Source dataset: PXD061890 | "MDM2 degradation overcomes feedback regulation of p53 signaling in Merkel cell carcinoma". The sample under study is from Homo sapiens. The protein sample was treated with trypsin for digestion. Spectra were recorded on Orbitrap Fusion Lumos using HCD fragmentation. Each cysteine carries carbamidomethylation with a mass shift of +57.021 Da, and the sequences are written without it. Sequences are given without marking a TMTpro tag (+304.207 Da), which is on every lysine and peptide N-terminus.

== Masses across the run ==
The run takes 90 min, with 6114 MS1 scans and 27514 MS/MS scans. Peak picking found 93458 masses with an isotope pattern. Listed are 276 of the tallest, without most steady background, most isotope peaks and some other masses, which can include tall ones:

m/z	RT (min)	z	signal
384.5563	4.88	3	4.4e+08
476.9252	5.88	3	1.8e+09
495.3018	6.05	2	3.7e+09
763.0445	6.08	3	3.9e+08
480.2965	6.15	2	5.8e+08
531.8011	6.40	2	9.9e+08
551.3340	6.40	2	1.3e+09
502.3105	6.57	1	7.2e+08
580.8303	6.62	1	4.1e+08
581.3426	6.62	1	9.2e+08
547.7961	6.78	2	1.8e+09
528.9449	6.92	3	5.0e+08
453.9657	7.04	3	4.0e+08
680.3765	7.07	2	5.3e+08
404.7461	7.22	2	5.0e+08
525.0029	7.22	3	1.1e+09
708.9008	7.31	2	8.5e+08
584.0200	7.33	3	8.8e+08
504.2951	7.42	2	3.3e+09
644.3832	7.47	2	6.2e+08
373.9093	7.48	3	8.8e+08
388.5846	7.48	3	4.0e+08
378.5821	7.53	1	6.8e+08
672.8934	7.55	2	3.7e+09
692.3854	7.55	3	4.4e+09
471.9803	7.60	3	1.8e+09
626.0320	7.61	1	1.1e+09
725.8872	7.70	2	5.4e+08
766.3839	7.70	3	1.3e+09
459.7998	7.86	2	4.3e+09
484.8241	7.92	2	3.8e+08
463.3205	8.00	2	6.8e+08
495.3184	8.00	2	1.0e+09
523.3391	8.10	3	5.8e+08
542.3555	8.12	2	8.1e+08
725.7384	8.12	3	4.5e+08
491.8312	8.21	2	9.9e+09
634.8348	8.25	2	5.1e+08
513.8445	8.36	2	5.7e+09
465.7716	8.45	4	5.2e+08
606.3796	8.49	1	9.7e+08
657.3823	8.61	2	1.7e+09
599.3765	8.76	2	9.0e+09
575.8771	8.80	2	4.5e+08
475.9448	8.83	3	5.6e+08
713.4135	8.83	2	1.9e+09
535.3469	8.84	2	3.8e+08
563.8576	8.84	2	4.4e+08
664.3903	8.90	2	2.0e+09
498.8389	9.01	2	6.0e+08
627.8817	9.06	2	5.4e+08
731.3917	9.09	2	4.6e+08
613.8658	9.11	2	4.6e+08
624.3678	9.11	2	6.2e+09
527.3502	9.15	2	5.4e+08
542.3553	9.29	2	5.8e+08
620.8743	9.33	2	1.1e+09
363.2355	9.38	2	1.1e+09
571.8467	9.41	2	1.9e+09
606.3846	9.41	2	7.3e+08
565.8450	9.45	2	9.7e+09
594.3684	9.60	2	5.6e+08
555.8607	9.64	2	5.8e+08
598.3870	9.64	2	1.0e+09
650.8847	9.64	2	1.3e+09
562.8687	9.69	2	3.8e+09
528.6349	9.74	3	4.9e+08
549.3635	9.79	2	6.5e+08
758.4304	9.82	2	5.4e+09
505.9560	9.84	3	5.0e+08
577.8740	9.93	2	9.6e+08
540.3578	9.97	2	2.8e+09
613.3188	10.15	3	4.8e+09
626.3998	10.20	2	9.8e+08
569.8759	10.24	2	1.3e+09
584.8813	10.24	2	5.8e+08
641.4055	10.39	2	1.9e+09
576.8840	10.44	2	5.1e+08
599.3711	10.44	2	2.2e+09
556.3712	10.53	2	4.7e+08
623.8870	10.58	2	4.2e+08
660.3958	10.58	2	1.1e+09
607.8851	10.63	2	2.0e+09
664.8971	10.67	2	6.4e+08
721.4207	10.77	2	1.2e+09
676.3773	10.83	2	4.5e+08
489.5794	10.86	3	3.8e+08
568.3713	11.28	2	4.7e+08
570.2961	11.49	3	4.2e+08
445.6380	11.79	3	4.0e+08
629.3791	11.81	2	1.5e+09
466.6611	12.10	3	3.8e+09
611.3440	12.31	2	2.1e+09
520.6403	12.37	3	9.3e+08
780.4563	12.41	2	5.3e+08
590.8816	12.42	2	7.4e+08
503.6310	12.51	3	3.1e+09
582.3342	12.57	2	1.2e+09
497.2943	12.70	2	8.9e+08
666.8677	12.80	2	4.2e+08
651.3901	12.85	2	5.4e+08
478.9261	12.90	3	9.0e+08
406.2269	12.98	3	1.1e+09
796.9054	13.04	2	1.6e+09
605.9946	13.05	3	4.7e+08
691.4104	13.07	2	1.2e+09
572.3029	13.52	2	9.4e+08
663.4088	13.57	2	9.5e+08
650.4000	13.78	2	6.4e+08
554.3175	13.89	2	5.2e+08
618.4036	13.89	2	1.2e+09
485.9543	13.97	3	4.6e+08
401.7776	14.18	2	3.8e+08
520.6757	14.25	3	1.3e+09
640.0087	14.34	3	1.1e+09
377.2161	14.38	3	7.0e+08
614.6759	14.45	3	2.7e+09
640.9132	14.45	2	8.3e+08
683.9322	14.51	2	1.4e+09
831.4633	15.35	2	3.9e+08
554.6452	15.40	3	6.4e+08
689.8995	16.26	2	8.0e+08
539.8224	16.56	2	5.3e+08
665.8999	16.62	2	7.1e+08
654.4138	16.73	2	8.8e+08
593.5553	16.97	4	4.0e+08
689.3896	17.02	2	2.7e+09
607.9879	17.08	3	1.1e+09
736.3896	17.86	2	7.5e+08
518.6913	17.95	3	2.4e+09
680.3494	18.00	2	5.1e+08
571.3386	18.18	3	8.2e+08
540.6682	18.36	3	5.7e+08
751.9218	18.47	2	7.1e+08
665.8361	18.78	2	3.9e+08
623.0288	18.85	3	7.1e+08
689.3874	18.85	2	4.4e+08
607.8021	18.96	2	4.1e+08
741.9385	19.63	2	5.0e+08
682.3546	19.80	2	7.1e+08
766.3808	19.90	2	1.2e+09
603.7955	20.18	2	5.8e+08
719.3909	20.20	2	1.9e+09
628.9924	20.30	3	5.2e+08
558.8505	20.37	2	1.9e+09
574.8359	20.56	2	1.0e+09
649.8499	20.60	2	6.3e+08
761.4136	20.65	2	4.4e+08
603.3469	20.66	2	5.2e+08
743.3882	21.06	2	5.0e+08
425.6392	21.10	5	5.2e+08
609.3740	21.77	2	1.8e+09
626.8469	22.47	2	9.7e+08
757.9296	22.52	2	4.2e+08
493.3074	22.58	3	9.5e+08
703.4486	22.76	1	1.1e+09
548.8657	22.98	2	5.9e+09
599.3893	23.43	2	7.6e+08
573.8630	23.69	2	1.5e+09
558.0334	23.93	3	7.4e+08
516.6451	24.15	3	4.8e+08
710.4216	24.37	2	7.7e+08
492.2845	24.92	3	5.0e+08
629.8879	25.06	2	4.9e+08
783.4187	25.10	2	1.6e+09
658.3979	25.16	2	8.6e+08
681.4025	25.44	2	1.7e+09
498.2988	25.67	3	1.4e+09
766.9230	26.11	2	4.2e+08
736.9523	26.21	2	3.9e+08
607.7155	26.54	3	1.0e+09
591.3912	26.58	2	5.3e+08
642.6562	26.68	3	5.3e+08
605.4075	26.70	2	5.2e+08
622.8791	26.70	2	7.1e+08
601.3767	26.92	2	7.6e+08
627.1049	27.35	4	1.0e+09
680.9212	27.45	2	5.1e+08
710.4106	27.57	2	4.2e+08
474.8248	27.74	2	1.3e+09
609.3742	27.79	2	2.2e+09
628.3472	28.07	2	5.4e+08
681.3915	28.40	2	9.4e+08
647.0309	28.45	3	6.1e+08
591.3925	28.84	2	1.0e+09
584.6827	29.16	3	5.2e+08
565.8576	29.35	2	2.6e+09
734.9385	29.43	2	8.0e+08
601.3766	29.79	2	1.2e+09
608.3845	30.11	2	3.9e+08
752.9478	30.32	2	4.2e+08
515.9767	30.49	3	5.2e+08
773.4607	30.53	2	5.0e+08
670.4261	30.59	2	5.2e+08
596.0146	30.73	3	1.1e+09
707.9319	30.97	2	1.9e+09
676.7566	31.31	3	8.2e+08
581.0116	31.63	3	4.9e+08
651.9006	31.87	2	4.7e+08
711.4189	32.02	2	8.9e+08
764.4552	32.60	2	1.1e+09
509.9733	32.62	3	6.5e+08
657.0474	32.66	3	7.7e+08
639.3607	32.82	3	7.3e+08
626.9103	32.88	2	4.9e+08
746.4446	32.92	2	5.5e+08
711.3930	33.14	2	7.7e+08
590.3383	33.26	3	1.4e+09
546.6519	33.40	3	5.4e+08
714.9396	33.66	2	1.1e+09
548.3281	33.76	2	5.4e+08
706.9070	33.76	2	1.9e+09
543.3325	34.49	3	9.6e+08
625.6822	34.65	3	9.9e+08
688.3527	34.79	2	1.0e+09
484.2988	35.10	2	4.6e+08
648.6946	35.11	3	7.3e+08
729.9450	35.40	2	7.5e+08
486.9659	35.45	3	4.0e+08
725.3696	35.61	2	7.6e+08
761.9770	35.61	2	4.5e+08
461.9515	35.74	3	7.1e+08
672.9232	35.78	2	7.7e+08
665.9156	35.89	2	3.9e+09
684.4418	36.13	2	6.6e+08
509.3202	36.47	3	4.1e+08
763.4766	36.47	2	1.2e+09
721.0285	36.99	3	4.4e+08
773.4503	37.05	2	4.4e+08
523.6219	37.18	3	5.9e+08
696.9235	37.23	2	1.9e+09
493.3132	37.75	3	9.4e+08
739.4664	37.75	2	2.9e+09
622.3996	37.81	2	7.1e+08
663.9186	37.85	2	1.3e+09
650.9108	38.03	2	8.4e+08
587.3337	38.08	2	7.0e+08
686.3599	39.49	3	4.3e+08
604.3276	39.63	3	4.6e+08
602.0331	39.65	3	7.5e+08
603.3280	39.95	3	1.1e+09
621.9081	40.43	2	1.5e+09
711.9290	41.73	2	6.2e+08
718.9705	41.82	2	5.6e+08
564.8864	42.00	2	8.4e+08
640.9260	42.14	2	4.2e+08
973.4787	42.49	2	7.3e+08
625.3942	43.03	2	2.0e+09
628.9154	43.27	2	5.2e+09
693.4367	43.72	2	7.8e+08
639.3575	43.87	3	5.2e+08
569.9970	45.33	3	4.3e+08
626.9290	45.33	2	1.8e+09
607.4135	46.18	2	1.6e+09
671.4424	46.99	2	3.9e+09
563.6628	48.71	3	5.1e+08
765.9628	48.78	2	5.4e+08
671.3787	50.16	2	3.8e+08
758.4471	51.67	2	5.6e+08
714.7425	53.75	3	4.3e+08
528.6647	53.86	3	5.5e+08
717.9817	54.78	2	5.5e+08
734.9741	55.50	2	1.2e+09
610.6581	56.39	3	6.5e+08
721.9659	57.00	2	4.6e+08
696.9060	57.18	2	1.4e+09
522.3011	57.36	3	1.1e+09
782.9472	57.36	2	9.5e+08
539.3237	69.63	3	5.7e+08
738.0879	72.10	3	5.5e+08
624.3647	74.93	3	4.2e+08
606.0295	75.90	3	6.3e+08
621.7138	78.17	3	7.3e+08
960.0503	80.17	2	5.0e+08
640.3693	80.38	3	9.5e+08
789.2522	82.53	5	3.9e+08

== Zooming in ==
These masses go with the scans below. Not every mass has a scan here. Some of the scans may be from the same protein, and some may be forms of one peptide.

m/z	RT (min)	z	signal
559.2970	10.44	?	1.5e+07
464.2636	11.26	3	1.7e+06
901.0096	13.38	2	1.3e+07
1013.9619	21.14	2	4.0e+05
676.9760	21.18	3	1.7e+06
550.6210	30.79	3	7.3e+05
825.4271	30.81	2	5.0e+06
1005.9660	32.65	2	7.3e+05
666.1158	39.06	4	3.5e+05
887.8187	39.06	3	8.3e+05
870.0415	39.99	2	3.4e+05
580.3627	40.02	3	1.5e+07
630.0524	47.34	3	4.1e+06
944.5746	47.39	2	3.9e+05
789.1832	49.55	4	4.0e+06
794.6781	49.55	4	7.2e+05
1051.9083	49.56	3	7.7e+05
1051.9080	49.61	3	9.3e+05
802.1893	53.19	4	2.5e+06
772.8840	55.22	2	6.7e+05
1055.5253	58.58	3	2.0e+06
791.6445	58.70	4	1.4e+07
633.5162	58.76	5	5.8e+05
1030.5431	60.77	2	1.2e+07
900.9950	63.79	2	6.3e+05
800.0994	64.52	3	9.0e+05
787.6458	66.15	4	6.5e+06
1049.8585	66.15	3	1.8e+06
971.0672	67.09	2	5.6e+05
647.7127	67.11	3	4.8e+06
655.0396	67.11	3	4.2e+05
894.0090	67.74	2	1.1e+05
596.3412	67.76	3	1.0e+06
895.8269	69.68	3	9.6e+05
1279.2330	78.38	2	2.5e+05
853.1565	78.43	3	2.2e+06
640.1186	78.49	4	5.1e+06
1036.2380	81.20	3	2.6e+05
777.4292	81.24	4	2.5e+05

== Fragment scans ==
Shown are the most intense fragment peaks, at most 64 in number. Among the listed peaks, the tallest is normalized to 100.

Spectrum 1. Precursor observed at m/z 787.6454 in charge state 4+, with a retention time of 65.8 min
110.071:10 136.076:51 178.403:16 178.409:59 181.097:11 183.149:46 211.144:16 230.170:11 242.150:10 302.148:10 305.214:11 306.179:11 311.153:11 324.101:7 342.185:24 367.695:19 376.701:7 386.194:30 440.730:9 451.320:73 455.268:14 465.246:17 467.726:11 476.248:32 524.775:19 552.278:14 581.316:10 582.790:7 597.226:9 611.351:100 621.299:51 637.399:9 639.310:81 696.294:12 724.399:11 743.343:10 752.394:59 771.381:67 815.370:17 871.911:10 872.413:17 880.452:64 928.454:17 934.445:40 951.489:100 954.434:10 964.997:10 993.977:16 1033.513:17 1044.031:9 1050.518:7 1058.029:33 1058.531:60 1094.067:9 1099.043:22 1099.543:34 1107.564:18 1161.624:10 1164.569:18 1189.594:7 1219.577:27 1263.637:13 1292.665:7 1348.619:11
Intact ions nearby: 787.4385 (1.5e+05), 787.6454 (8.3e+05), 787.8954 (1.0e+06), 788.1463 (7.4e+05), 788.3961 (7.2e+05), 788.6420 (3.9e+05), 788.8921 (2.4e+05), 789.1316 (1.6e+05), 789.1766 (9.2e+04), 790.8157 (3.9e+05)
Peak identities: y1 451.320, y2 611.351, y2^2+ 306.179, y3 771.381, y3^2+ 386.194, y4 934.445, y4^2+ 467.726, y5 1033.513, y7 1219.577, y8 1348.619, y9^2+ 743.343, y11^2+ 815.370, y12^2+ 871.911, y13^2+ 928.454, y14^2+ 993.977, y15^2+ 1050.518, y16^2+ 1099.043, b1 465.246, b2 552.278, b3 639.310, b4 752.394, b5 880.452, b6 951.489, b8 1161.624, b9 1292.665, b15^2+ 964.997, b17^2+ 1058.029, b18^2+ 1107.564, y18-H2O^2+ 1189.594, b3-H2O 621.299, a4 724.399, internal PI-CO 183.149, internal PI 211.144, internal LQ 242.150, internal YC 324.101, internal PIM 342.185, internal PIML 455.268, immonium H 110.071, immonium Y 136.076, cleaved tag 305.214, y12^2+ 13C 872.413, b17^2+ 13C 1058.531, y16^2+ 13C 1099.543
Ranking:
1) CSSLQAPIMLLSGHEGEVYCCK [high, 99%]

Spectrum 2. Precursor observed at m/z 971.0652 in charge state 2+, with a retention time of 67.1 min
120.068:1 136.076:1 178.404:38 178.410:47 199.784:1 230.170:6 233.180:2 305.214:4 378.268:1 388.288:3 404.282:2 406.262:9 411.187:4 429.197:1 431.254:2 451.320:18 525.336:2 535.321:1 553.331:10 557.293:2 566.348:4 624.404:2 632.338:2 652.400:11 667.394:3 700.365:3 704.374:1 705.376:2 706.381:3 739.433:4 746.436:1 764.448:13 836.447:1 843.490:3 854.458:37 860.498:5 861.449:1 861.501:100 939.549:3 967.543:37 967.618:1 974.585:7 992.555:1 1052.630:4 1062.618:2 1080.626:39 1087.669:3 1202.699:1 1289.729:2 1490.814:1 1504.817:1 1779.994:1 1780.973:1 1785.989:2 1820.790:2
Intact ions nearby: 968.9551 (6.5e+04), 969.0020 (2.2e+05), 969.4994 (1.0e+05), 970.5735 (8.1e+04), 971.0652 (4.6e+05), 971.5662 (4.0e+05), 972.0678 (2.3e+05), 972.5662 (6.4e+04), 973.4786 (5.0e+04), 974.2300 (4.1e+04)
Peak identities: y1 451.320, y2 566.348, y3 667.394, y4 764.448, y5 861.501, y6 974.585, y7 1087.669, y8 1202.699, y9 1289.729, b1 406.262, b2 553.331, b3 652.400, b4 739.433, b5 854.458, b6 967.543, b7 1080.626, b11 1490.814, y4-H2O 746.436, y5-H2O 843.490, b2-H2O 535.321, b5-H2O 836.447, b7-H2O 1062.618, a1 378.268, a2 525.336, a3 624.404, a6 939.549, a7 1052.630, internal PPTD 411.187, cleaved tag 305.214
Ranking:
1) TFVSDLLPPTDK [high, 99%]

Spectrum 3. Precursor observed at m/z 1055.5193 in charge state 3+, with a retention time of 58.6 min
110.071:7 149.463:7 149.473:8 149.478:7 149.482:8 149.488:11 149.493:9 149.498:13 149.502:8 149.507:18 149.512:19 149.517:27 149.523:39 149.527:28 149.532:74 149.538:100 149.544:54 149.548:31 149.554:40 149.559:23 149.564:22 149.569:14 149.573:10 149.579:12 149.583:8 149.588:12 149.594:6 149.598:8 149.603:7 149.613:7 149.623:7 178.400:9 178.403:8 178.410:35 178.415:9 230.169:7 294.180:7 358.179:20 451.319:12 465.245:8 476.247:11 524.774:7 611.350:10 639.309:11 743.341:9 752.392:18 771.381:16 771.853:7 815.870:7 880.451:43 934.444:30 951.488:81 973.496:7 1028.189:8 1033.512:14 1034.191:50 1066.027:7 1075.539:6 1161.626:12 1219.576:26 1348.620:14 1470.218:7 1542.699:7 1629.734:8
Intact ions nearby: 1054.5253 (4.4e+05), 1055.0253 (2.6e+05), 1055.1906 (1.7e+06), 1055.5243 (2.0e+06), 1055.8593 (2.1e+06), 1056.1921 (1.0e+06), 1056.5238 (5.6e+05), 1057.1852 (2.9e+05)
Peak identities: y1 451.319, y2 611.350, y3 771.381, y4 934.444, y5 1033.512, y7 1219.576, y8 1348.620, y9^2+ 743.341, y10 1542.699, y10^2+ 771.853, y11 1629.734, b1 465.245, b3 639.309, b4 752.392, b5 880.451, b6 951.488, b8 1161.626, b17^2+ 1066.027, internal PIM[Oxidation] 358.179, immonium H 110.071
Ranking:
1) CSSLQAPIM[Oxidation]LLSGHEGEVYCCK at M+1 [fairly high, 90%]

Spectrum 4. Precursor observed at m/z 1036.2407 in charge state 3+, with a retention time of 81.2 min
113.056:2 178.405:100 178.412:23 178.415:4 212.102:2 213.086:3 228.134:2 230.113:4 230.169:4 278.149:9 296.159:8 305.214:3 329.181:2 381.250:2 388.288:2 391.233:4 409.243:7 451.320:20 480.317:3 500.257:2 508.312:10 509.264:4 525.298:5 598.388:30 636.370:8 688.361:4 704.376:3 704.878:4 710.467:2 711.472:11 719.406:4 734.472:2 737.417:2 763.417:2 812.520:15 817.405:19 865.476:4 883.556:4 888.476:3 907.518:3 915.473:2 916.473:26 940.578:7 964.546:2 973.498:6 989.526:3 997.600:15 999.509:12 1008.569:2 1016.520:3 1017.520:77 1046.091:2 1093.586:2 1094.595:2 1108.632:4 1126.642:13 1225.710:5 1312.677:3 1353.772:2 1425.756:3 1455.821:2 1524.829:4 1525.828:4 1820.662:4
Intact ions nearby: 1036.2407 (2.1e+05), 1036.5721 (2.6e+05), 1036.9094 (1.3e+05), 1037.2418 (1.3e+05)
Peak identities: y1 451.320, y2 598.388, y3 711.472, y4 812.520, y5 883.556, y6 940.578, y7 997.600, y8 1126.642, y9 1225.710, y10 1353.772, b2 525.298, b3 688.361, b4 817.405, b5 916.473, b6 1017.520, b9 1312.677, b10 1425.756, b11 1524.829, y8-H2O 1108.632, b6-H2O 999.509, a5 888.476, a6 989.526, internal QT-H2O 212.102, internal VQ 228.134, internal QT 230.113, internal TPP-H2O 278.149, internal TPP 296.159, internal VQT 329.181, internal PPTL 409.243, internal PPTLV 508.312, internal PPTLVQ 636.370, cleaved tag 305.214, b11 13C 1525.828
Ranking:
1) GYYEVTPPTLVQTQVEGGATLFK [high, 99%]

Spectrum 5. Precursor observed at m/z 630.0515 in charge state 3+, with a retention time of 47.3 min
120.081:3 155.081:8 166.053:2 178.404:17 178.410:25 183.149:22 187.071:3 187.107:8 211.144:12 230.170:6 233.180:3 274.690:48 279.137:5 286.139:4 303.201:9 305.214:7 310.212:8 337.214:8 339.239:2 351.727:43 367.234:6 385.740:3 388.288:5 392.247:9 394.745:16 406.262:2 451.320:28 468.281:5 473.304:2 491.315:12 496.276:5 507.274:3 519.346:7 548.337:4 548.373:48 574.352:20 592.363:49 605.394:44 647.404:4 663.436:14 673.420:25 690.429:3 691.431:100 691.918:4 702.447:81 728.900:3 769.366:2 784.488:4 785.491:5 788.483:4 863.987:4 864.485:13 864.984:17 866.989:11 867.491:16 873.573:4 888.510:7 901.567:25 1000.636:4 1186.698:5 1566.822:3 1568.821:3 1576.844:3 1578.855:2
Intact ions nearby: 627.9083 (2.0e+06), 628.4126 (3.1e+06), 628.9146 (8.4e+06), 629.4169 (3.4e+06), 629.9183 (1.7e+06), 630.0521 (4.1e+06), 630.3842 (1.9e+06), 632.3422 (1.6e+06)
Peak identities: y1 451.320, y2 548.373, y2^2+ 274.690, y3 605.394, y3^2+ 303.201, y4 702.447, y4^2+ 351.727, y6 888.510, b1 392.247, b2 491.315, b3 592.363, b4 691.431, b5 788.483, b6 901.567, b7 1000.636, b9 1186.698, b2-H2O 473.304, b3-H2O 574.352, b4-H2O 673.420, a4 663.436, a6 873.573, internal PG 155.081, internal PL-CO 183.149, internal GE 187.071, internal PL 211.144, internal VGE 286.139, internal VPL 310.212, internal PLVG 367.234, internal PLVGE 496.276, cleaved tag 305.214
Ranking:
1) SVTVPLVGEPGPK [high, 99%]

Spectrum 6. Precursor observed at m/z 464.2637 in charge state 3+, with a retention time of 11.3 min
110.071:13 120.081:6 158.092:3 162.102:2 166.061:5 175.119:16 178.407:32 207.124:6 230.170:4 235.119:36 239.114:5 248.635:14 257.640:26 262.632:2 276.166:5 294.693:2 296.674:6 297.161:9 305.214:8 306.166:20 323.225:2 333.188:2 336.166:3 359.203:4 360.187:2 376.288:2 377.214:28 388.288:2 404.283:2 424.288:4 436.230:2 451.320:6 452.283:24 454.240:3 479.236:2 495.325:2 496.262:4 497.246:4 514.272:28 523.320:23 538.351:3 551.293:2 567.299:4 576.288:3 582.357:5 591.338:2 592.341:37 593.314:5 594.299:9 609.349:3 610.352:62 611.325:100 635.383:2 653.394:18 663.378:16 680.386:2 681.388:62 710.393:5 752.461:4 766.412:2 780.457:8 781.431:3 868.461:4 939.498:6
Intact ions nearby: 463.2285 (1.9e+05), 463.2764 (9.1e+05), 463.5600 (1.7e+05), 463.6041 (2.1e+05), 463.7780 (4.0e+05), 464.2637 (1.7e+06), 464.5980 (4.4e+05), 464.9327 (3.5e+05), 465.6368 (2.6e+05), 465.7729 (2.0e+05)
Peak identities: y1 175.119, y2 276.166, y3 377.214, y4 514.272, y4^2+ 257.640, y5 611.325, y5^2+ 306.166, y6 710.393, y7 781.431, y8 868.461, y9 939.498, b1 452.283, b2 523.320, b3 610.352, b4 681.388, b5 780.457, y1-NH3 158.092, y3-H2O 359.203, y3-NH3 360.187, y4-H2O 496.262, y4-NH3 497.246, y4-H2O^2+ 248.635, y5-H2O 593.314, y5-NH3 594.299, y5-H2O^2+ 297.161, b3-H2O 592.341, b4-H2O 663.378, a1 424.288, a2 495.325, a3 582.357, a4 653.394, a5 752.461, internal PH-CO 207.124, internal PH 235.119, internal HT 239.114, internal PHT 336.166, immonium H 110.071, immonium F 120.081, cleaved tag 305.214
Ranking:
1) FASAVPHTTR [high, 99%]

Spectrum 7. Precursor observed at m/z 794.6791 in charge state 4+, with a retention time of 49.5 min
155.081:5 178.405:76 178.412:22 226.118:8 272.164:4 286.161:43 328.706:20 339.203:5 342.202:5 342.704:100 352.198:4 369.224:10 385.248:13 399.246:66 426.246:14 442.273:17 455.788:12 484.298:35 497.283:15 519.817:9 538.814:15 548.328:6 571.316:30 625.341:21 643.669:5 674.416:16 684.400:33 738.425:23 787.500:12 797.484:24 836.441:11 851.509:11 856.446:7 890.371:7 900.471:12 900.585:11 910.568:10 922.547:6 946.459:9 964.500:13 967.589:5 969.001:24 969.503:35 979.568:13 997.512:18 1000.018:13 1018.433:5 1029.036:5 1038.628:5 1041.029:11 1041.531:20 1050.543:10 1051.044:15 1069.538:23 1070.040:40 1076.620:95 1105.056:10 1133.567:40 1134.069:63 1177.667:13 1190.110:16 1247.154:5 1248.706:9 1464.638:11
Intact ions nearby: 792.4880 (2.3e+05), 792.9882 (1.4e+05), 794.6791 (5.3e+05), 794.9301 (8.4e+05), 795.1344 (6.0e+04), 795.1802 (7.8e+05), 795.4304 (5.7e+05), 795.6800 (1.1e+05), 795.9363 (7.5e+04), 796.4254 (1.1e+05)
Peak identities: -
Ranking: no confident match

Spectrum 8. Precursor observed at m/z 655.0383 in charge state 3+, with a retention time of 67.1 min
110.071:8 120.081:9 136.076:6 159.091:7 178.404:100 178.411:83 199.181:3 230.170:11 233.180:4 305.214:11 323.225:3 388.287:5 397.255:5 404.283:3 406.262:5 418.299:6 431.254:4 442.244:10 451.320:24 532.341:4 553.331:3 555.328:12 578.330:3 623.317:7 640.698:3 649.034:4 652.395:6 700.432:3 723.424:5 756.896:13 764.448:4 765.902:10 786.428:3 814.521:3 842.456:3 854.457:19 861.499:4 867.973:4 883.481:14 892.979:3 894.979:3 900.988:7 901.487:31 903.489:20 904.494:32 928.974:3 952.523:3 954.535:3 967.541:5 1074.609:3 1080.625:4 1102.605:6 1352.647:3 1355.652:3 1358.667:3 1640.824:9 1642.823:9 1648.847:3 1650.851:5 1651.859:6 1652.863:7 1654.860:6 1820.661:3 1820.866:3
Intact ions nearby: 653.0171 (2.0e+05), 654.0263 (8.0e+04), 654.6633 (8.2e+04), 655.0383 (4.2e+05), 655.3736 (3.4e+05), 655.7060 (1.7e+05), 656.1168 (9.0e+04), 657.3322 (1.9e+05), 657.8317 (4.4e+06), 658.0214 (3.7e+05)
Peak identities: -
Ranking: unknown

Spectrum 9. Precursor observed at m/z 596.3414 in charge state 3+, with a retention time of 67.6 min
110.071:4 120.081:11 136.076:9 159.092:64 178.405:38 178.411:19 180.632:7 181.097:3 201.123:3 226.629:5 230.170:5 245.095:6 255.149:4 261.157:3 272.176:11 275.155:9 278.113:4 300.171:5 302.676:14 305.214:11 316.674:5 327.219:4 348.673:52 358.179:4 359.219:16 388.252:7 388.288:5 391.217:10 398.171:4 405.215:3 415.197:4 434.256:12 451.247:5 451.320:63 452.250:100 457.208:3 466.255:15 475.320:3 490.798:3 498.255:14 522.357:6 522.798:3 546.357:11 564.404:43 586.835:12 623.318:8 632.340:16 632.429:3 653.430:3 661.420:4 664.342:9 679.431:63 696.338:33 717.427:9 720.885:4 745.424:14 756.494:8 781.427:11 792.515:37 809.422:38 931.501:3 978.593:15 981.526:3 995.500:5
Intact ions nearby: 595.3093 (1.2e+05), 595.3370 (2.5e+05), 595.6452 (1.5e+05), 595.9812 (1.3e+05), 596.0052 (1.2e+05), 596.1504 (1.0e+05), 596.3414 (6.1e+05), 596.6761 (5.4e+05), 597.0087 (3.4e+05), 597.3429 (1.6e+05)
Peak identities: y1 451.320, y2 564.404, y3 679.431, y4 792.515, y5 978.593, b1 452.250, b3 696.338, b4 809.422, b5 995.500, y3-H2O 661.420, y4-NH3^2+ 388.252, b3-CH4SO 632.340, b4-CH4SO 745.424, b5-CH4SO 931.501, a4 781.427, internal PM[Oxidation] 245.095, internal IW-CO 272.176, internal IW 300.171, internal PM[Oxidation]I 358.179, internal WLD 415.197, immonium W 159.092, cleaved tag 305.214
Ranking:
1) M[Oxidation]PM[Oxidation]IWLDLK [high, 99%]

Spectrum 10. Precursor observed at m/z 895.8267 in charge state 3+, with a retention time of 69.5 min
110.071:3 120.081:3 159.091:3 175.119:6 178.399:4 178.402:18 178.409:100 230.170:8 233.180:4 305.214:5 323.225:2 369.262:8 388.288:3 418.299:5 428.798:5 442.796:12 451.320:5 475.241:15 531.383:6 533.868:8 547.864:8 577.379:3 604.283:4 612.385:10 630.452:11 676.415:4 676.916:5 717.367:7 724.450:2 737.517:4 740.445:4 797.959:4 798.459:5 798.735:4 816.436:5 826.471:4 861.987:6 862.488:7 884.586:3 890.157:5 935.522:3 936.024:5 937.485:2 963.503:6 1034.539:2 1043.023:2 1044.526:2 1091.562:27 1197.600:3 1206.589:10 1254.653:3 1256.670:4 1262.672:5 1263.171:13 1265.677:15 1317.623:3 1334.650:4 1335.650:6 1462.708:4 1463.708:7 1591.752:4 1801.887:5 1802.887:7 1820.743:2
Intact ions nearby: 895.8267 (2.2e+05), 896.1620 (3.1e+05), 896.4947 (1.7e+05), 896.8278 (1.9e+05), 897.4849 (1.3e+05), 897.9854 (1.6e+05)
Peak identities: y1 175.119, y4 475.241, y5 604.283, y6 717.367, y7 816.436, y8 963.503, y9 1034.539, y10 1091.562, y11 1206.589, y12 1334.650, y13 1462.708, y14 1591.752, y16 1801.887, b1 737.517, b1^2+ 369.262, b2 884.586, b2^2+ 442.796, b4^2+ 547.864, b5^2+ 612.385, b6^2+ 676.415, b7^2+ 740.445, b8^2+ 797.959, b9^2+ 826.471, b10^2+ 861.987, b11^2+ 935.522, y12-NH3 1317.623, prec-NH3^3+ 890.157, immonium F 120.081, immonium W 159.091, cleaved tag 305.214, b6^2+ 13C 676.916, b8^2+ 13C 798.459, b10^2+ 13C 862.488, b11^2+ 13C 936.024, y12 13C 1335.650, y16 13C 1802.887
Ranking:
1) KFPIEQQDGAFVLEGWGR [high, 99%]

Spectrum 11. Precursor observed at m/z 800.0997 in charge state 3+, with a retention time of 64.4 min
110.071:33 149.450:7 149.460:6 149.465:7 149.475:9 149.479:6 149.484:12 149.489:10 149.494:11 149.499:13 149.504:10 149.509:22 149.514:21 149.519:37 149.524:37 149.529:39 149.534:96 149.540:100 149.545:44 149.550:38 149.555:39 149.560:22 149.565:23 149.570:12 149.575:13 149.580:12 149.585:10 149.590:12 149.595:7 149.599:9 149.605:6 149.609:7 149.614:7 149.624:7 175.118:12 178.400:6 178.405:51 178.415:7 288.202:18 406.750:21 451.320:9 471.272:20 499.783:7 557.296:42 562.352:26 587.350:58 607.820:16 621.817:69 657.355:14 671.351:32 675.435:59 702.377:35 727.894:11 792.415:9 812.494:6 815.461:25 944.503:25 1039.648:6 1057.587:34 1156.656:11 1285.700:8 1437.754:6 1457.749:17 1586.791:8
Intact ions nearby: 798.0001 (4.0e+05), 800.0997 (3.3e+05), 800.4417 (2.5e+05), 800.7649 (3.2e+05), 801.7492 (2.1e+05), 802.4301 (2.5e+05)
Peak identities: y1 175.118, y2 288.202, y5 587.350, y6 702.377, y7 815.461, y8 944.503, y9 1057.587, y10 1156.656, y11 1285.700, y13 1457.749, y14 1586.791, b3 562.352, b4 675.435, b5 812.494, b5^2+ 406.750, b6^2+ 471.272, b7^2+ 499.783, b8^2+ 557.296, b9^2+ 621.817, b10^2+ 671.351, b11^2+ 727.894, b12^2+ 792.415, immonium H 110.071
Ranking:
1) SGLLHEGDEVLEIN[Deamidated]GIEIR [high, 99%]

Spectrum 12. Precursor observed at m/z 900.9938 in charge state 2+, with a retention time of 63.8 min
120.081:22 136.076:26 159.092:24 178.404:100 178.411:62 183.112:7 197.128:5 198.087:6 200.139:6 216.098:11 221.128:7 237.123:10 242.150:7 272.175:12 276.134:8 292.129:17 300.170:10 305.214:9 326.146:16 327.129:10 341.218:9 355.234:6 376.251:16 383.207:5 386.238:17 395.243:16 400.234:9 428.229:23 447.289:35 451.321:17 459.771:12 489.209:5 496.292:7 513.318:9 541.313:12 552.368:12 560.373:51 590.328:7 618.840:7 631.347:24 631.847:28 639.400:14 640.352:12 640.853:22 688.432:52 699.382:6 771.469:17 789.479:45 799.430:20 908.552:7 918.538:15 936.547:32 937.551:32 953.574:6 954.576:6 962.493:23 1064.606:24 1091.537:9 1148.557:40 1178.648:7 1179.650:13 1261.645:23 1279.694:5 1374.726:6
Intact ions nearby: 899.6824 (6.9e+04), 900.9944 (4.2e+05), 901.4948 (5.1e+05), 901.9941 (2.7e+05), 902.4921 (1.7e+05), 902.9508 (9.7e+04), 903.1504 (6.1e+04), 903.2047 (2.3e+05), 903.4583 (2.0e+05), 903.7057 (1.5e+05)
Peak identities: b1 376.251, b2 447.289, b3 560.373, b4 688.432, b5 789.479, b6 936.547, b7 1064.606, b8 1178.648, b9 1279.694, y3-H2O 341.218, b5-H2O 771.469, b6-H2O 918.538, a6 908.552, immonium F 120.081, immonium Y 136.076, cleaved tag 305.214, b6 13C 937.551
Ranking:
1) AAIQTFQNTYQVL [high, 99%]

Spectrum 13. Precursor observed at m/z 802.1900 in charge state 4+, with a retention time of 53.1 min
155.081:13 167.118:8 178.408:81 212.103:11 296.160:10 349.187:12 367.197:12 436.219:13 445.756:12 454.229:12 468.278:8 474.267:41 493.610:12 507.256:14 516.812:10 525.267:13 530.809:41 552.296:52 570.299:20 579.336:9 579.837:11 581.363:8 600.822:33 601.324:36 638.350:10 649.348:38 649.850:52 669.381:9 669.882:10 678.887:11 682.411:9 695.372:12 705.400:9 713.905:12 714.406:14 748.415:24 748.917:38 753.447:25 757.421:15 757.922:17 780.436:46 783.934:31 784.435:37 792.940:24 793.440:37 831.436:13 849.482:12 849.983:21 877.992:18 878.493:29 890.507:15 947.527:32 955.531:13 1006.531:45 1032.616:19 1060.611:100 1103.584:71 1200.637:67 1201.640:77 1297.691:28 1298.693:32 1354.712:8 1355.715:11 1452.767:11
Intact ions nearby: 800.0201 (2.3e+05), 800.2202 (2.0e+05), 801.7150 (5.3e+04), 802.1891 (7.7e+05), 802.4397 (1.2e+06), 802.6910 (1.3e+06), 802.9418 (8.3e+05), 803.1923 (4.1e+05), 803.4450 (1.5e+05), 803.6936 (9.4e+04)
Peak identities: y6 570.299, y8 780.436, y10 1006.531, y11 1103.584, y11^2+ 552.296, y12 1200.637, y12^2+ 600.822, y13 1297.691, y13^2+ 649.348, y14 1354.712, b1 468.278, b2 581.363, b3 682.411, b4 753.447, b5 890.507, b5^2+ 445.756, b6 947.527, b6^2+ 474.267, b7 1060.611, b7^2+ 530.809, b8^2+ 579.336, b11^2+ 713.905, b12^2+ 757.421, b13^2+ 792.940, b14^2+ 849.482, b15^2+ 877.992, b10-H2O^2+ 669.381, b12-H2O^2+ 748.415, b13-H2O^2+ 783.934, a7 1032.616, internal GP 155.081, internal GPG 212.103, internal PPT 296.160, internal PGPP 349.187, internal PPTA 367.197, internal PPTAS 454.229, internal PPTASA 525.267, b8^2+ 13C 579.837, y12^2+ 13C 601.324, y13^2+ 13C 649.850, b10-H2O^2+ 13C 669.882, b11^2+ 13C 714.406, b12-H2O^2+ 13C 748.917, b12^2+ 13C 757.922, b13-H2O^2+ 13C 784.435, b13^2+ 13C 793.440, b14^2+ 13C 849.983, b15^2+ 13C 878.493, y12 13C 1201.640, y13 13C 1298.693, y14 13C 1355.715
Ranking:
1) YITAHGLPPTASALGPGPPPPEPLPGSGPR [high, 99%]

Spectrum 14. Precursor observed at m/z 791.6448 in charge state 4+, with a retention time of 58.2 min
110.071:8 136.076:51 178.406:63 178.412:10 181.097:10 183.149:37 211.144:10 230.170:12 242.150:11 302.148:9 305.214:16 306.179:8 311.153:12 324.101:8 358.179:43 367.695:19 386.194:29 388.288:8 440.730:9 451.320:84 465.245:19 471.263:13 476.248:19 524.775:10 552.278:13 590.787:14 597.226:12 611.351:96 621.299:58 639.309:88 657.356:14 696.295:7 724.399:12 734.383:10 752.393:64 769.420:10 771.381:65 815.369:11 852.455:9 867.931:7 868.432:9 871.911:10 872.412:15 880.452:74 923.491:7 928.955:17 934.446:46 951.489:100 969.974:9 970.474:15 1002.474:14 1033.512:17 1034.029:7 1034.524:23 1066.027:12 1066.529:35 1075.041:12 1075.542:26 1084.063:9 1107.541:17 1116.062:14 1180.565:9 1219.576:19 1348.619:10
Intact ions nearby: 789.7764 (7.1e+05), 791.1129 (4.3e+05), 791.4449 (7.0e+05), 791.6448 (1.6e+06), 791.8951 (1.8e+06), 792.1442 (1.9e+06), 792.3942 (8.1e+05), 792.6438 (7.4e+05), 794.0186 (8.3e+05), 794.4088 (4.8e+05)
Relative to scan 1, this peptide measures about 16.00 Da heavier. Recurring here: scan 1's y3, y3^2+, y4, y5, y7, y8, y11^2+ and y12^2+. Moved by the same mass, divided by the ion's charge: that scan's b17^2+ to 1066.027.
Peak identities: y1 451.320, y2 611.351, y2^2+ 306.179, y3 771.381, y3^2+ 386.194, y4 934.446, y5 1033.512, y7 1219.576, y8 1348.619, y11^2+ 815.369, y12^2+ 871.911, b1 465.245, b2 552.278, b3 639.309, b4 752.393, b5 880.452, b6 951.489, b17^2+ 1066.027, b3-H2O 621.299, b4-H2O 734.383, a4 724.399, a5 852.455, a6 923.491, internal PI-CO 183.149, internal PI 211.144, internal LQ 242.150, internal YC 324.101, internal PIM[Oxidation] 358.179, internal PIM[Oxidation]L 471.263, immonium H 110.071, immonium Y 136.076, cleaved tag 305.214, y12^2+ 13C 872.412
Ranking:
1) CSSLQAPIM[Oxidation]LLSGHEGEVYCCK [high, 99%]

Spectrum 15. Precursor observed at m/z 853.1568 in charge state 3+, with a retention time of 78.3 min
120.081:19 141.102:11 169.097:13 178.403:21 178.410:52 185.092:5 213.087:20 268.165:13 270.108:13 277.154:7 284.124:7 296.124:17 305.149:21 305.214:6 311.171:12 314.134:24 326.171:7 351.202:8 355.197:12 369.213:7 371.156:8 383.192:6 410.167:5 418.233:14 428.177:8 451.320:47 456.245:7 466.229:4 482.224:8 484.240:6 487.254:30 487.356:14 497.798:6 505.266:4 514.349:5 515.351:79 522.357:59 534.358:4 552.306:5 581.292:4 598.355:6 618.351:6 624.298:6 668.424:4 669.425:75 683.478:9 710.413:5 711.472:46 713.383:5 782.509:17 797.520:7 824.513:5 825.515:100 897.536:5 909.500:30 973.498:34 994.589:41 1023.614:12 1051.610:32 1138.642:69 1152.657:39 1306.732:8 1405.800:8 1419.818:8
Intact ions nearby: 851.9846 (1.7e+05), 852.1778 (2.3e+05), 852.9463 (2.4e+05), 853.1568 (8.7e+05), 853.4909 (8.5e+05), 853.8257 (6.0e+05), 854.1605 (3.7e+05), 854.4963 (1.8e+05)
Peak identities: y1 451.320, y2 522.357, y3 669.425, y4 782.509, y5 897.536, y6 994.589, y6^2+ 497.798, y7 1051.610, y8 1152.657, y11 1419.818, y11^2+ 710.413, b2 515.351, b4 711.472, b5 825.515, b7 1023.614, b8 1138.642, b10 1306.732, b11 1405.800, a2 487.356, a4 683.478, a5 797.520, internal PA-CO 141.102, internal PA 169.097, internal DP-CO 185.092, internal DP 213.087, internal PAV 268.165, internal GPD 270.108, internal DPA 284.124, internal PTD-H2O 296.124, internal PVN 311.171, internal PTD 314.134, internal PDI 326.171, internal VTGP 355.197, internal PAVT 369.213, internal TGPD 371.156, internal DPAV 383.192, internal NPTD 428.177, internal PTDPA 482.224, internal PTDPAV 581.292, internal PVNPTD 624.298, immonium F 120.081, cleaved tag 305.214
Ranking:
1) PLPVNPTDPAVTGPDIFAK [high, 99%]

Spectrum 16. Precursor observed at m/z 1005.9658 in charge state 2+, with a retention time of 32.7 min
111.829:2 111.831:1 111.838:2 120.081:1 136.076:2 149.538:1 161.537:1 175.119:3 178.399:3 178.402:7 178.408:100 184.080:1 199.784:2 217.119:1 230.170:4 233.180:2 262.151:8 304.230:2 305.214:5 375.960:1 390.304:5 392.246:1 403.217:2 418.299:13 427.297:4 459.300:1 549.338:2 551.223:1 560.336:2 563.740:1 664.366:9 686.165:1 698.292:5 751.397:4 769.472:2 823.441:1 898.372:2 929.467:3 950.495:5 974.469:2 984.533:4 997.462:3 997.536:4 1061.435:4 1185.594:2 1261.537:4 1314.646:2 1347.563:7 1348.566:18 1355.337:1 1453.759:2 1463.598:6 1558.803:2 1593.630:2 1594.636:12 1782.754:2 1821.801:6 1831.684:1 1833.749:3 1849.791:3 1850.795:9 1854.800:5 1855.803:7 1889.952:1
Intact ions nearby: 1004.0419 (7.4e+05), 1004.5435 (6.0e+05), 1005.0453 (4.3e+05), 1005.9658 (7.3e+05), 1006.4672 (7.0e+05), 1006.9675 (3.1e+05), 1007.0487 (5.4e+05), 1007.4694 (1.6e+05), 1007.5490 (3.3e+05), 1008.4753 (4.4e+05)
Peak identities: y1 175.119, y2 262.151, y4 551.223, y5 698.292, y7 898.372, y8 1061.435, y11 1347.563, y13 1593.630, b1 418.299, b2 549.338, b3 664.366, b4 751.397, b6 950.495, a1 390.304, immonium F 120.081, immonium Y 136.076, cleaved tag 305.214
Ranking:
1) IMDSAQYAEFCESR [high, 99%]

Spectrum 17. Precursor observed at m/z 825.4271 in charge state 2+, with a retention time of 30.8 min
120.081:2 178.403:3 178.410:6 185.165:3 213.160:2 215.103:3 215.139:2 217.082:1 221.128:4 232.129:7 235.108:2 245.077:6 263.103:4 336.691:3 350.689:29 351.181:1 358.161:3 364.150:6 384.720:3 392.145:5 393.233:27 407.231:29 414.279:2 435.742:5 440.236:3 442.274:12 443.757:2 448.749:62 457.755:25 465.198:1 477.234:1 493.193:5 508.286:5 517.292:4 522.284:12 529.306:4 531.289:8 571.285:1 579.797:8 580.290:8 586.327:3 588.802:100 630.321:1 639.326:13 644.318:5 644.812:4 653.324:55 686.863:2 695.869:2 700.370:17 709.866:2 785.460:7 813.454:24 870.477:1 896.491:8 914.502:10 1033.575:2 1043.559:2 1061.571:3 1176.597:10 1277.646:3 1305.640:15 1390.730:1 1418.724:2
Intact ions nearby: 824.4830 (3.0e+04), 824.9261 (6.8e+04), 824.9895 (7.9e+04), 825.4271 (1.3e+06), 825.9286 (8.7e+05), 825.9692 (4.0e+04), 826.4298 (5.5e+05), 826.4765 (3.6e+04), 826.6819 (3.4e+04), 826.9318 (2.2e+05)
Peak identities: y2 232.129, b1 442.274, b2 529.306, b3 586.327, b4 700.370, b5 813.454, b6 914.502, b6^2+ 457.755, b7 1061.571, b7^2+ 531.289, b8 1176.597, b8^2+ 588.802, b9 1305.640, b9^2+ 653.324, b10 1418.724, b10^2+ 709.866, y2-NH3 215.103, b6-H2O 896.491, b6-H2O^2+ 448.749, b7-H2O 1043.559, b7-H2O^2+ 522.284, b8-H2O^2+ 579.797, b8-NH3^2+ 580.290, b9-H2O^2+ 644.318, b9-NH3^2+ 644.812, a1 414.279, a5 785.460, a7 1033.575, a9 1277.646, a10 1390.730, internal IV-CO 185.165, internal IV 213.160, internal IT 215.139, internal DE-CO 217.082, internal FD-CO 235.108, internal DE 245.077, internal FD 263.103, internal DEI 358.161, internal TFD 364.150, internal FDE 392.145, internal ITFD 477.234, internal TFDE 493.193, immonium F 120.081
Ranking:
1) HSGNITFDEIVN [high, 99%]

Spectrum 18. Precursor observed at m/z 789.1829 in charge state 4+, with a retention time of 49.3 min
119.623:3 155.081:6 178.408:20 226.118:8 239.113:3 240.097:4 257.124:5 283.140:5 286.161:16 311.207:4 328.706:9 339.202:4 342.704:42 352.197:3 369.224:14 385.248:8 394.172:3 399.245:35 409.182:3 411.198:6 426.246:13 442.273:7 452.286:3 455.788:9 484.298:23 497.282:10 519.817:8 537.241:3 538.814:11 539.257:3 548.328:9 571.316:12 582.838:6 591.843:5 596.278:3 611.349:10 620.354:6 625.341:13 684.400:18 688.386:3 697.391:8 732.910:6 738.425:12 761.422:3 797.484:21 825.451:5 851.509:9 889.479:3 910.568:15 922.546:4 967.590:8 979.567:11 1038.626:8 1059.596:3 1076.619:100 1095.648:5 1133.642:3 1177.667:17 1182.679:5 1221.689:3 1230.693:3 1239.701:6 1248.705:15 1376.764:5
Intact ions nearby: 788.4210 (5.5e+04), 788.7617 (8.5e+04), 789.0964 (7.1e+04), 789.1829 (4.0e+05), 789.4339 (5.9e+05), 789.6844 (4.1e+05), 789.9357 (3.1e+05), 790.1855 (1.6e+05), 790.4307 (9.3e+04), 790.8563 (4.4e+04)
Peak identities: y3 369.224, y4 426.246, y5 497.282, y6 625.341, y7 738.425, y8 851.509, y9 922.546, y10 979.567, y11 1076.619, y11^2+ 538.814, y12 1177.667, y13 1248.705, y14 1376.764, b1 442.273, b2 571.316, b2^2+ 286.161, b3 684.400, b3^2+ 342.704, b4 797.484, b4^2+ 399.245, b5 910.568, b5^2+ 455.788, b6 967.590, b6^2+ 484.298, b7 1038.626, b7^2+ 519.817, b8 1095.648, b8^2+ 548.328, b9 1182.679, b9^2+ 591.843, b10 1239.701, b10^2+ 620.354, b12^2+ 697.391, b13^2+ 732.910, b14^2+ 761.422, b15^2+ 825.451, b16^2+ 889.479, y3-NH3 352.197, y11-NH3 1059.596, y13-H2O 1230.693, b9-H2O^2+ 582.838, b10-H2O 1221.689, b10-H2O^2+ 611.349, b12-H2O^2+ 688.386, internal GP 155.081, internal PGA 226.118, internal QQ 257.124, internal GPGA 283.140, internal PGAL 339.202, internal PGAGQ 411.198, internal PGALL 452.286, internal PGAGQQ 539.257
Ranking:
1) HELLLGAGSGPGAGQQQATPGALLQAGPPR [high, 99%]

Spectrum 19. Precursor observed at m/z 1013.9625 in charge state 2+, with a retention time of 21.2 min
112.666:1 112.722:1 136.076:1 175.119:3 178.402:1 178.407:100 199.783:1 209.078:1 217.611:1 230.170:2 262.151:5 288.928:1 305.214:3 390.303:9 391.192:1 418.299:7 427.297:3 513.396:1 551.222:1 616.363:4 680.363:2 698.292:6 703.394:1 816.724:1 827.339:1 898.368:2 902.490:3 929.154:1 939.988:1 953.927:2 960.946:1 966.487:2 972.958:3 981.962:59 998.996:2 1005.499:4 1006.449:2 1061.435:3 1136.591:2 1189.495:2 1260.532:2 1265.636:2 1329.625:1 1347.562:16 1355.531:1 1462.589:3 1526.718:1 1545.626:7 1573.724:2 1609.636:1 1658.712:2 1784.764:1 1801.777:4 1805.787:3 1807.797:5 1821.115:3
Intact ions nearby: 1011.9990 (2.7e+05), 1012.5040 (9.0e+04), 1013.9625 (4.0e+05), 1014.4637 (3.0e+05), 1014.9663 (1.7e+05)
Relative to scan 16, this peptide measures about 15.99 Da heavier. Recurring here: scan 16's b1, y1, y2, y4, y5, y7, y8 and y11. Moved by the same mass: that scan's b3 to 680.363, b6 to 966.487, y13 to 1609.636.
Peak identities: y1 175.119, y2 262.151, y3 391.192, y4 551.222, y5 698.292, y6 827.339, y7 898.368, y8 1061.435, y9 1189.495, y10 1260.532, y11 1347.562, y12 1462.589, y13 1609.636, b1 418.299, b3 680.363, b6 966.487, b9 1329.625, y13-CH4SO 1545.626, b3-CH4SO 616.363, b4-CH4SO 703.394, b6-CH4SO 902.490, b8-CH4SO 1136.591, b9-CH4SO 1265.636, a1 390.303, prec-CH4SO^2+ 981.962, immonium Y 136.076, cleaved tag 305.214
Ranking:
1) IM[Oxidation]DSAQYAEFCESR [high, 99%]

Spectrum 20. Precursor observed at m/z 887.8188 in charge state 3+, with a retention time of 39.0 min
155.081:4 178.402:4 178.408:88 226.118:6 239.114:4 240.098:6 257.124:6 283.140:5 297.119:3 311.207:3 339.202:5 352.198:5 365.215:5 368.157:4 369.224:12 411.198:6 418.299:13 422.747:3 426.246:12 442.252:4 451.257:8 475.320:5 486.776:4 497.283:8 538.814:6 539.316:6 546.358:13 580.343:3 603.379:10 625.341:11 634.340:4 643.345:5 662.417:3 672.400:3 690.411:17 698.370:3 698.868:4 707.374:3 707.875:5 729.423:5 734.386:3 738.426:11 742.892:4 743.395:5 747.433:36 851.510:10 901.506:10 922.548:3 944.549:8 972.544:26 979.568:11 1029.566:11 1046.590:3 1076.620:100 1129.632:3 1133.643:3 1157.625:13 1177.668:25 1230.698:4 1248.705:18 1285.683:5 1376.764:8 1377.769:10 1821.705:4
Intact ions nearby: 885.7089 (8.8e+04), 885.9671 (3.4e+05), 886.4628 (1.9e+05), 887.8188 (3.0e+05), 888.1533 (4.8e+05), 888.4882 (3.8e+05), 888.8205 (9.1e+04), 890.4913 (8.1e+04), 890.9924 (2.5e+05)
Against scan 18, this peptide measures about 492.27 Da lighter. Recurring here: that scan's y8, y9, y10, y11, y11^2+, y12, y13 and y14. Shifted by that mass: scan 18's b5 to 418.299 (b1 here), b6 to 475.320 (b2 here), b7 to 546.358 (b3 here), b8 to 603.379 (b4 here), b9 to 690.411 (b5 here).
Peak identities: y3 369.224, y4 426.246, y5 497.283, y6 625.341, y7 738.426, y8 851.510, y9 922.548, y10 979.568, y11 1076.620, y11^2+ 538.814, y12 1177.668, y13 1248.705, y14 1376.764, b1 418.299, b2 475.320, b3 546.358, b4 603.379, b5 690.411, b6 747.433, b8 901.506, b9 972.544, b10 1029.566, b11 1157.625, b12 1285.683, y3-NH3 352.198, y13-H2O 1230.698, b5-H2O 672.400, b6-H2O 729.423, a5 662.417, a9 944.549, a11 1129.632, internal GP 155.081, internal PGA 226.118, internal QQ 257.124, internal GPGA 283.140, internal PGAL 339.202, internal PGAGQ 411.198, internal PGALLQ 580.343, y11^2+ 13C 539.316, y14 13C 1377.769
Ranking:
1) LGAGSGPGAGQQQATPGALLQAGPPR [high, 99%]

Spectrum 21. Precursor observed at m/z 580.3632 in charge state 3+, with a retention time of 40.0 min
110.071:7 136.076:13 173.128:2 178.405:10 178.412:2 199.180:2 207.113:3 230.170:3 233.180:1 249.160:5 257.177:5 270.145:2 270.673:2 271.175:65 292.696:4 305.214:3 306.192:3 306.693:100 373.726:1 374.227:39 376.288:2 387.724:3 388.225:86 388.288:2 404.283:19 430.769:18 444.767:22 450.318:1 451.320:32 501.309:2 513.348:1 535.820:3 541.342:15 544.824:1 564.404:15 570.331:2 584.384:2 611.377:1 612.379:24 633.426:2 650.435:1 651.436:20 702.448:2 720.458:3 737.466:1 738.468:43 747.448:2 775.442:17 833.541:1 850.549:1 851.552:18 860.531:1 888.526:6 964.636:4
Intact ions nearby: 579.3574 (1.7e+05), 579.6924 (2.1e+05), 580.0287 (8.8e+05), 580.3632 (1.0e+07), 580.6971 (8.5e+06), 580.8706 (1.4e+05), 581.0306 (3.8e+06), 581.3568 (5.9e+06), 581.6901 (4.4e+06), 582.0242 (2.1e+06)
Peak identities: y1 451.320, y2 564.404, y3 651.436, y4 738.468, y5 851.552, y6 964.636, b1 404.283, b2 541.342, b2^2+ 271.175, b3 612.379, b3^2+ 306.693, b4 775.442, b4^2+ 388.225, b5 888.526, b5^2+ 444.767, b6^2+ 501.309, b7^2+ 544.824, y3-H2O 633.426, y4-H2O 720.458, y5-H2O 833.541, b7-H2O^2+ 535.820, a1 376.288, a2 513.348, a3 584.384, a4 747.448, a5 860.531, immonium H 110.071, immonium Y 136.076, cleaved tag 305.214
Ranking:
1) VHAYIISSLK [high, 99%]

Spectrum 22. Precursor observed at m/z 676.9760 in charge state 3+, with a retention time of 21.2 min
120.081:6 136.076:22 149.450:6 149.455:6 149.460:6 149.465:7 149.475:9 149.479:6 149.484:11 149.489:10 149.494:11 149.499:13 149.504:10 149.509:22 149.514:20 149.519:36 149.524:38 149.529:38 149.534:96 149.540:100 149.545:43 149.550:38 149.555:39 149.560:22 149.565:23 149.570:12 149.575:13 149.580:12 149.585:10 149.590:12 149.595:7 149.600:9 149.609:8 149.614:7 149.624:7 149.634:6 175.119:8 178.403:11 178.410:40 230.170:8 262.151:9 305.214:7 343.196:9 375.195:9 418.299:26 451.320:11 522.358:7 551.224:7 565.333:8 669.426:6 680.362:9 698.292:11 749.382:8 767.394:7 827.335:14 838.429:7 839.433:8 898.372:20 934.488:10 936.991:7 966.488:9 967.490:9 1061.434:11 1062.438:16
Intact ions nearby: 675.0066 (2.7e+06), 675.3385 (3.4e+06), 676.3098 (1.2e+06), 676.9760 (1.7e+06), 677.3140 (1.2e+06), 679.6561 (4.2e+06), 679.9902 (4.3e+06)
Peak identities: y1 175.119, y2 262.151, y4 551.224, y5 698.292, y6 827.335, y7 898.372, y8 1061.434, b1 418.299, b2 565.333, b3 680.362, b4 767.394, b5 838.429, b6 966.488, b4-H2O 749.382, immonium F 120.081, immonium Y 136.076, cleaved tag 305.214, b5 13C 839.433, b6 13C 967.490, y8 13C 1062.438
Ranking:
1) IM[Oxidation]DSAQYAEFCESR at M+2 [fairly high, 85%]

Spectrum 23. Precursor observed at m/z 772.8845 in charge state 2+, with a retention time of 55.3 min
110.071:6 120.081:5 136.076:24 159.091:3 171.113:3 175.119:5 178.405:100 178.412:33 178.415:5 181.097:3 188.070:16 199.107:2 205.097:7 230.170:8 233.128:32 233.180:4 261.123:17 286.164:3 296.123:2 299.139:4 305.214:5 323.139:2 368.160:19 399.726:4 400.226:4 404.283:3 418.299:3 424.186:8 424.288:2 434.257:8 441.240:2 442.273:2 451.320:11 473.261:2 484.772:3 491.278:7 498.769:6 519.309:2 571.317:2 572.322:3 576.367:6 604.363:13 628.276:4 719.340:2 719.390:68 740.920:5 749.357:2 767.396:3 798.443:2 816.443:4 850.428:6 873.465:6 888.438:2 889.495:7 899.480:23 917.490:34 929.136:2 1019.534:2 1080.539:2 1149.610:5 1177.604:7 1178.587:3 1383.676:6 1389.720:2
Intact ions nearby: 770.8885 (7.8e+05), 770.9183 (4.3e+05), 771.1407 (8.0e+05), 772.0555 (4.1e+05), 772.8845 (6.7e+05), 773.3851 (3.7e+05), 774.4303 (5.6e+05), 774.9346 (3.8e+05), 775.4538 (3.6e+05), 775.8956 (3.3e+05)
Peak identities: y1 205.097, y2 368.160, y4 628.276, b1 434.257, b2 491.278, b3 604.363, b4 719.390, b5 816.443, b6 917.490, b8 1177.604, b6-H2O 899.480, a3 576.367, a6 889.495, a8 1149.610, internal PYY 424.186, immonium Y 136.076, immonium W 159.091, cleaved tag 305.214
Ranking:
1) EGIDPTPYYW [high, 99%]

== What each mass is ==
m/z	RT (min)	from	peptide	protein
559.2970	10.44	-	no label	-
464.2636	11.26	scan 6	FASAVPHTTR	PALS1
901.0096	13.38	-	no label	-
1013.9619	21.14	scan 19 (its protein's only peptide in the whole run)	IM[Oxidation]DSAQYAEFCESR	SUPT3H (rests on one peptide)
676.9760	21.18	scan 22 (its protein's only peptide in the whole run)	IM[Oxidation]DSAQYAEFCESR at M+2	SUPT3H (rests on one peptide)
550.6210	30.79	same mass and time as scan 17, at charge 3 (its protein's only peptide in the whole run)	HSGNITFDEIVN	RPL12 (rests on one peptide)
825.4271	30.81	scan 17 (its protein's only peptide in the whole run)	HSGNITFDEIVN	RPL12 (rests on one peptide)
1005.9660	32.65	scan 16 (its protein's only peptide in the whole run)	IMDSAQYAEFCESR	SUPT3H (rests on one peptide)
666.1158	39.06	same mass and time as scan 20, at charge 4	LGAGSGPGAGQQQATPGALLQAGPPR	SNRNP40
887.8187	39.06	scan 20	LGAGSGPGAGQQQATPGALLQAGPPR	SNRNP40
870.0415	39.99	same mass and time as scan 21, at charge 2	VHAYIISSLK	EHD1 (or a close relative)
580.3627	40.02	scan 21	VHAYIISSLK	EHD1 (or a close relative)
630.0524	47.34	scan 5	SVTVPLVGEPGPK	VPS72
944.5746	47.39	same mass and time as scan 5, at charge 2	SVTVPLVGEPGPK	VPS72
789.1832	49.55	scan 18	HELLLGAGSGPGAGQQQATPGALLQAGPPR	SNRNP40
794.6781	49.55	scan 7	no label	-
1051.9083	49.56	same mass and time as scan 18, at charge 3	HELLLGAGSGPGAGQQQATPGALLQAGPPR	SNRNP40
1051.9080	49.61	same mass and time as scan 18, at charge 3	HELLLGAGSGPGAGQQQATPGALLQAGPPR	SNRNP40
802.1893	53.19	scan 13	YITAHGLPPTASALGPGPPPPEPLPGSGPR	VPS72
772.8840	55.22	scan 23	EGIDPTPYYW	NARS1
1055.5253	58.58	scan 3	CSSLQAPIM[Oxidation]LLSGHEGEVYCCK at M+1	SNRNP40
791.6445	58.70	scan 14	CSSLQAPIM[Oxidation]LLSGHEGEVYCCK	SNRNP40
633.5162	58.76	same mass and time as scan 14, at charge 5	CSSLQAPIM[Oxidation]LLSGHEGEVYCCK	SNRNP40
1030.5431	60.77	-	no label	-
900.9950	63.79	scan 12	AAIQTFQNTYQVL	SNRNP40
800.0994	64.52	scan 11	SGLLHEGDEVLEIN[Deamidated]GIEIR	PALS1
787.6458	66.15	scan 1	CSSLQAPIMLLSGHEGEVYCCK	SNRNP40
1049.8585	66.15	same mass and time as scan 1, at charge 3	CSSLQAPIMLLSGHEGEVYCCK	SNRNP40
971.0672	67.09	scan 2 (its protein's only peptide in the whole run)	TFVSDLLPPTDK	HEATR3 (rests on one peptide)
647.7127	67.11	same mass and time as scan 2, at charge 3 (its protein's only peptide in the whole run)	TFVSDLLPPTDK	HEATR3 (rests on one peptide)
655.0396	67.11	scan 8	no label	-
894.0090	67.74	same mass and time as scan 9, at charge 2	M[Oxidation]PM[Oxidation]IWLDLK	PTPN23
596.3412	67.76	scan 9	M[Oxidation]PM[Oxidation]IWLDLK	PTPN23
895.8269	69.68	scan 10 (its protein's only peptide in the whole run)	KFPIEQQDGAFVLEGWGR	TYK2 (rests on one peptide)
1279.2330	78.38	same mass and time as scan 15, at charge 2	PLPVNPTDPAVTGPDIFAK	PTPN23
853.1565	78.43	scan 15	PLPVNPTDPAVTGPDIFAK	PTPN23
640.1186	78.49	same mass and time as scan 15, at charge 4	PLPVNPTDPAVTGPDIFAK	PTPN23
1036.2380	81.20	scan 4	GYYEVTPPTLVQTQVEGGATLFK	NARS1
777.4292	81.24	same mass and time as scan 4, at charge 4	GYYEVTPPTLVQTQVEGGATLFK	NARS1

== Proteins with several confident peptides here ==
- Scans 1, 3, 12, 14, 18 and 20: 4 peptides of U5 small nuclear ribonucleoprotein 40 kDa protein (SNRNP40, Q96DI7). These scans cover residues 22-73 and 185-197 of its 357 residues.
- Scans 4 and 23: 2 peptides of Asparagine--tRNA ligase, cytoplasmic (NARS1, O43776). These scans cover residues 264-286 and 492-501 of its 548 residues.
- Scans 5 and 13: 2 peptides of Vacuolar protein sorting-associated protein 72 homolog (VPS72, Q15906). These scans cover residues 216-228 and 326-355 of its 364 residues.
- Scans 6 and 11: 2 peptides of Protein PALS1 (PALS1, Q8N3R9). These scans cover residues 292-310 and 507-516 of its 675 residues.
- Scans 9 and 15: 2 peptides of Tyrosine-protein phosphatase non-receptor type 23 (PTPN23, Q9H3S7). These scans cover residues 7-15 and 341-359 of its 1636 residues.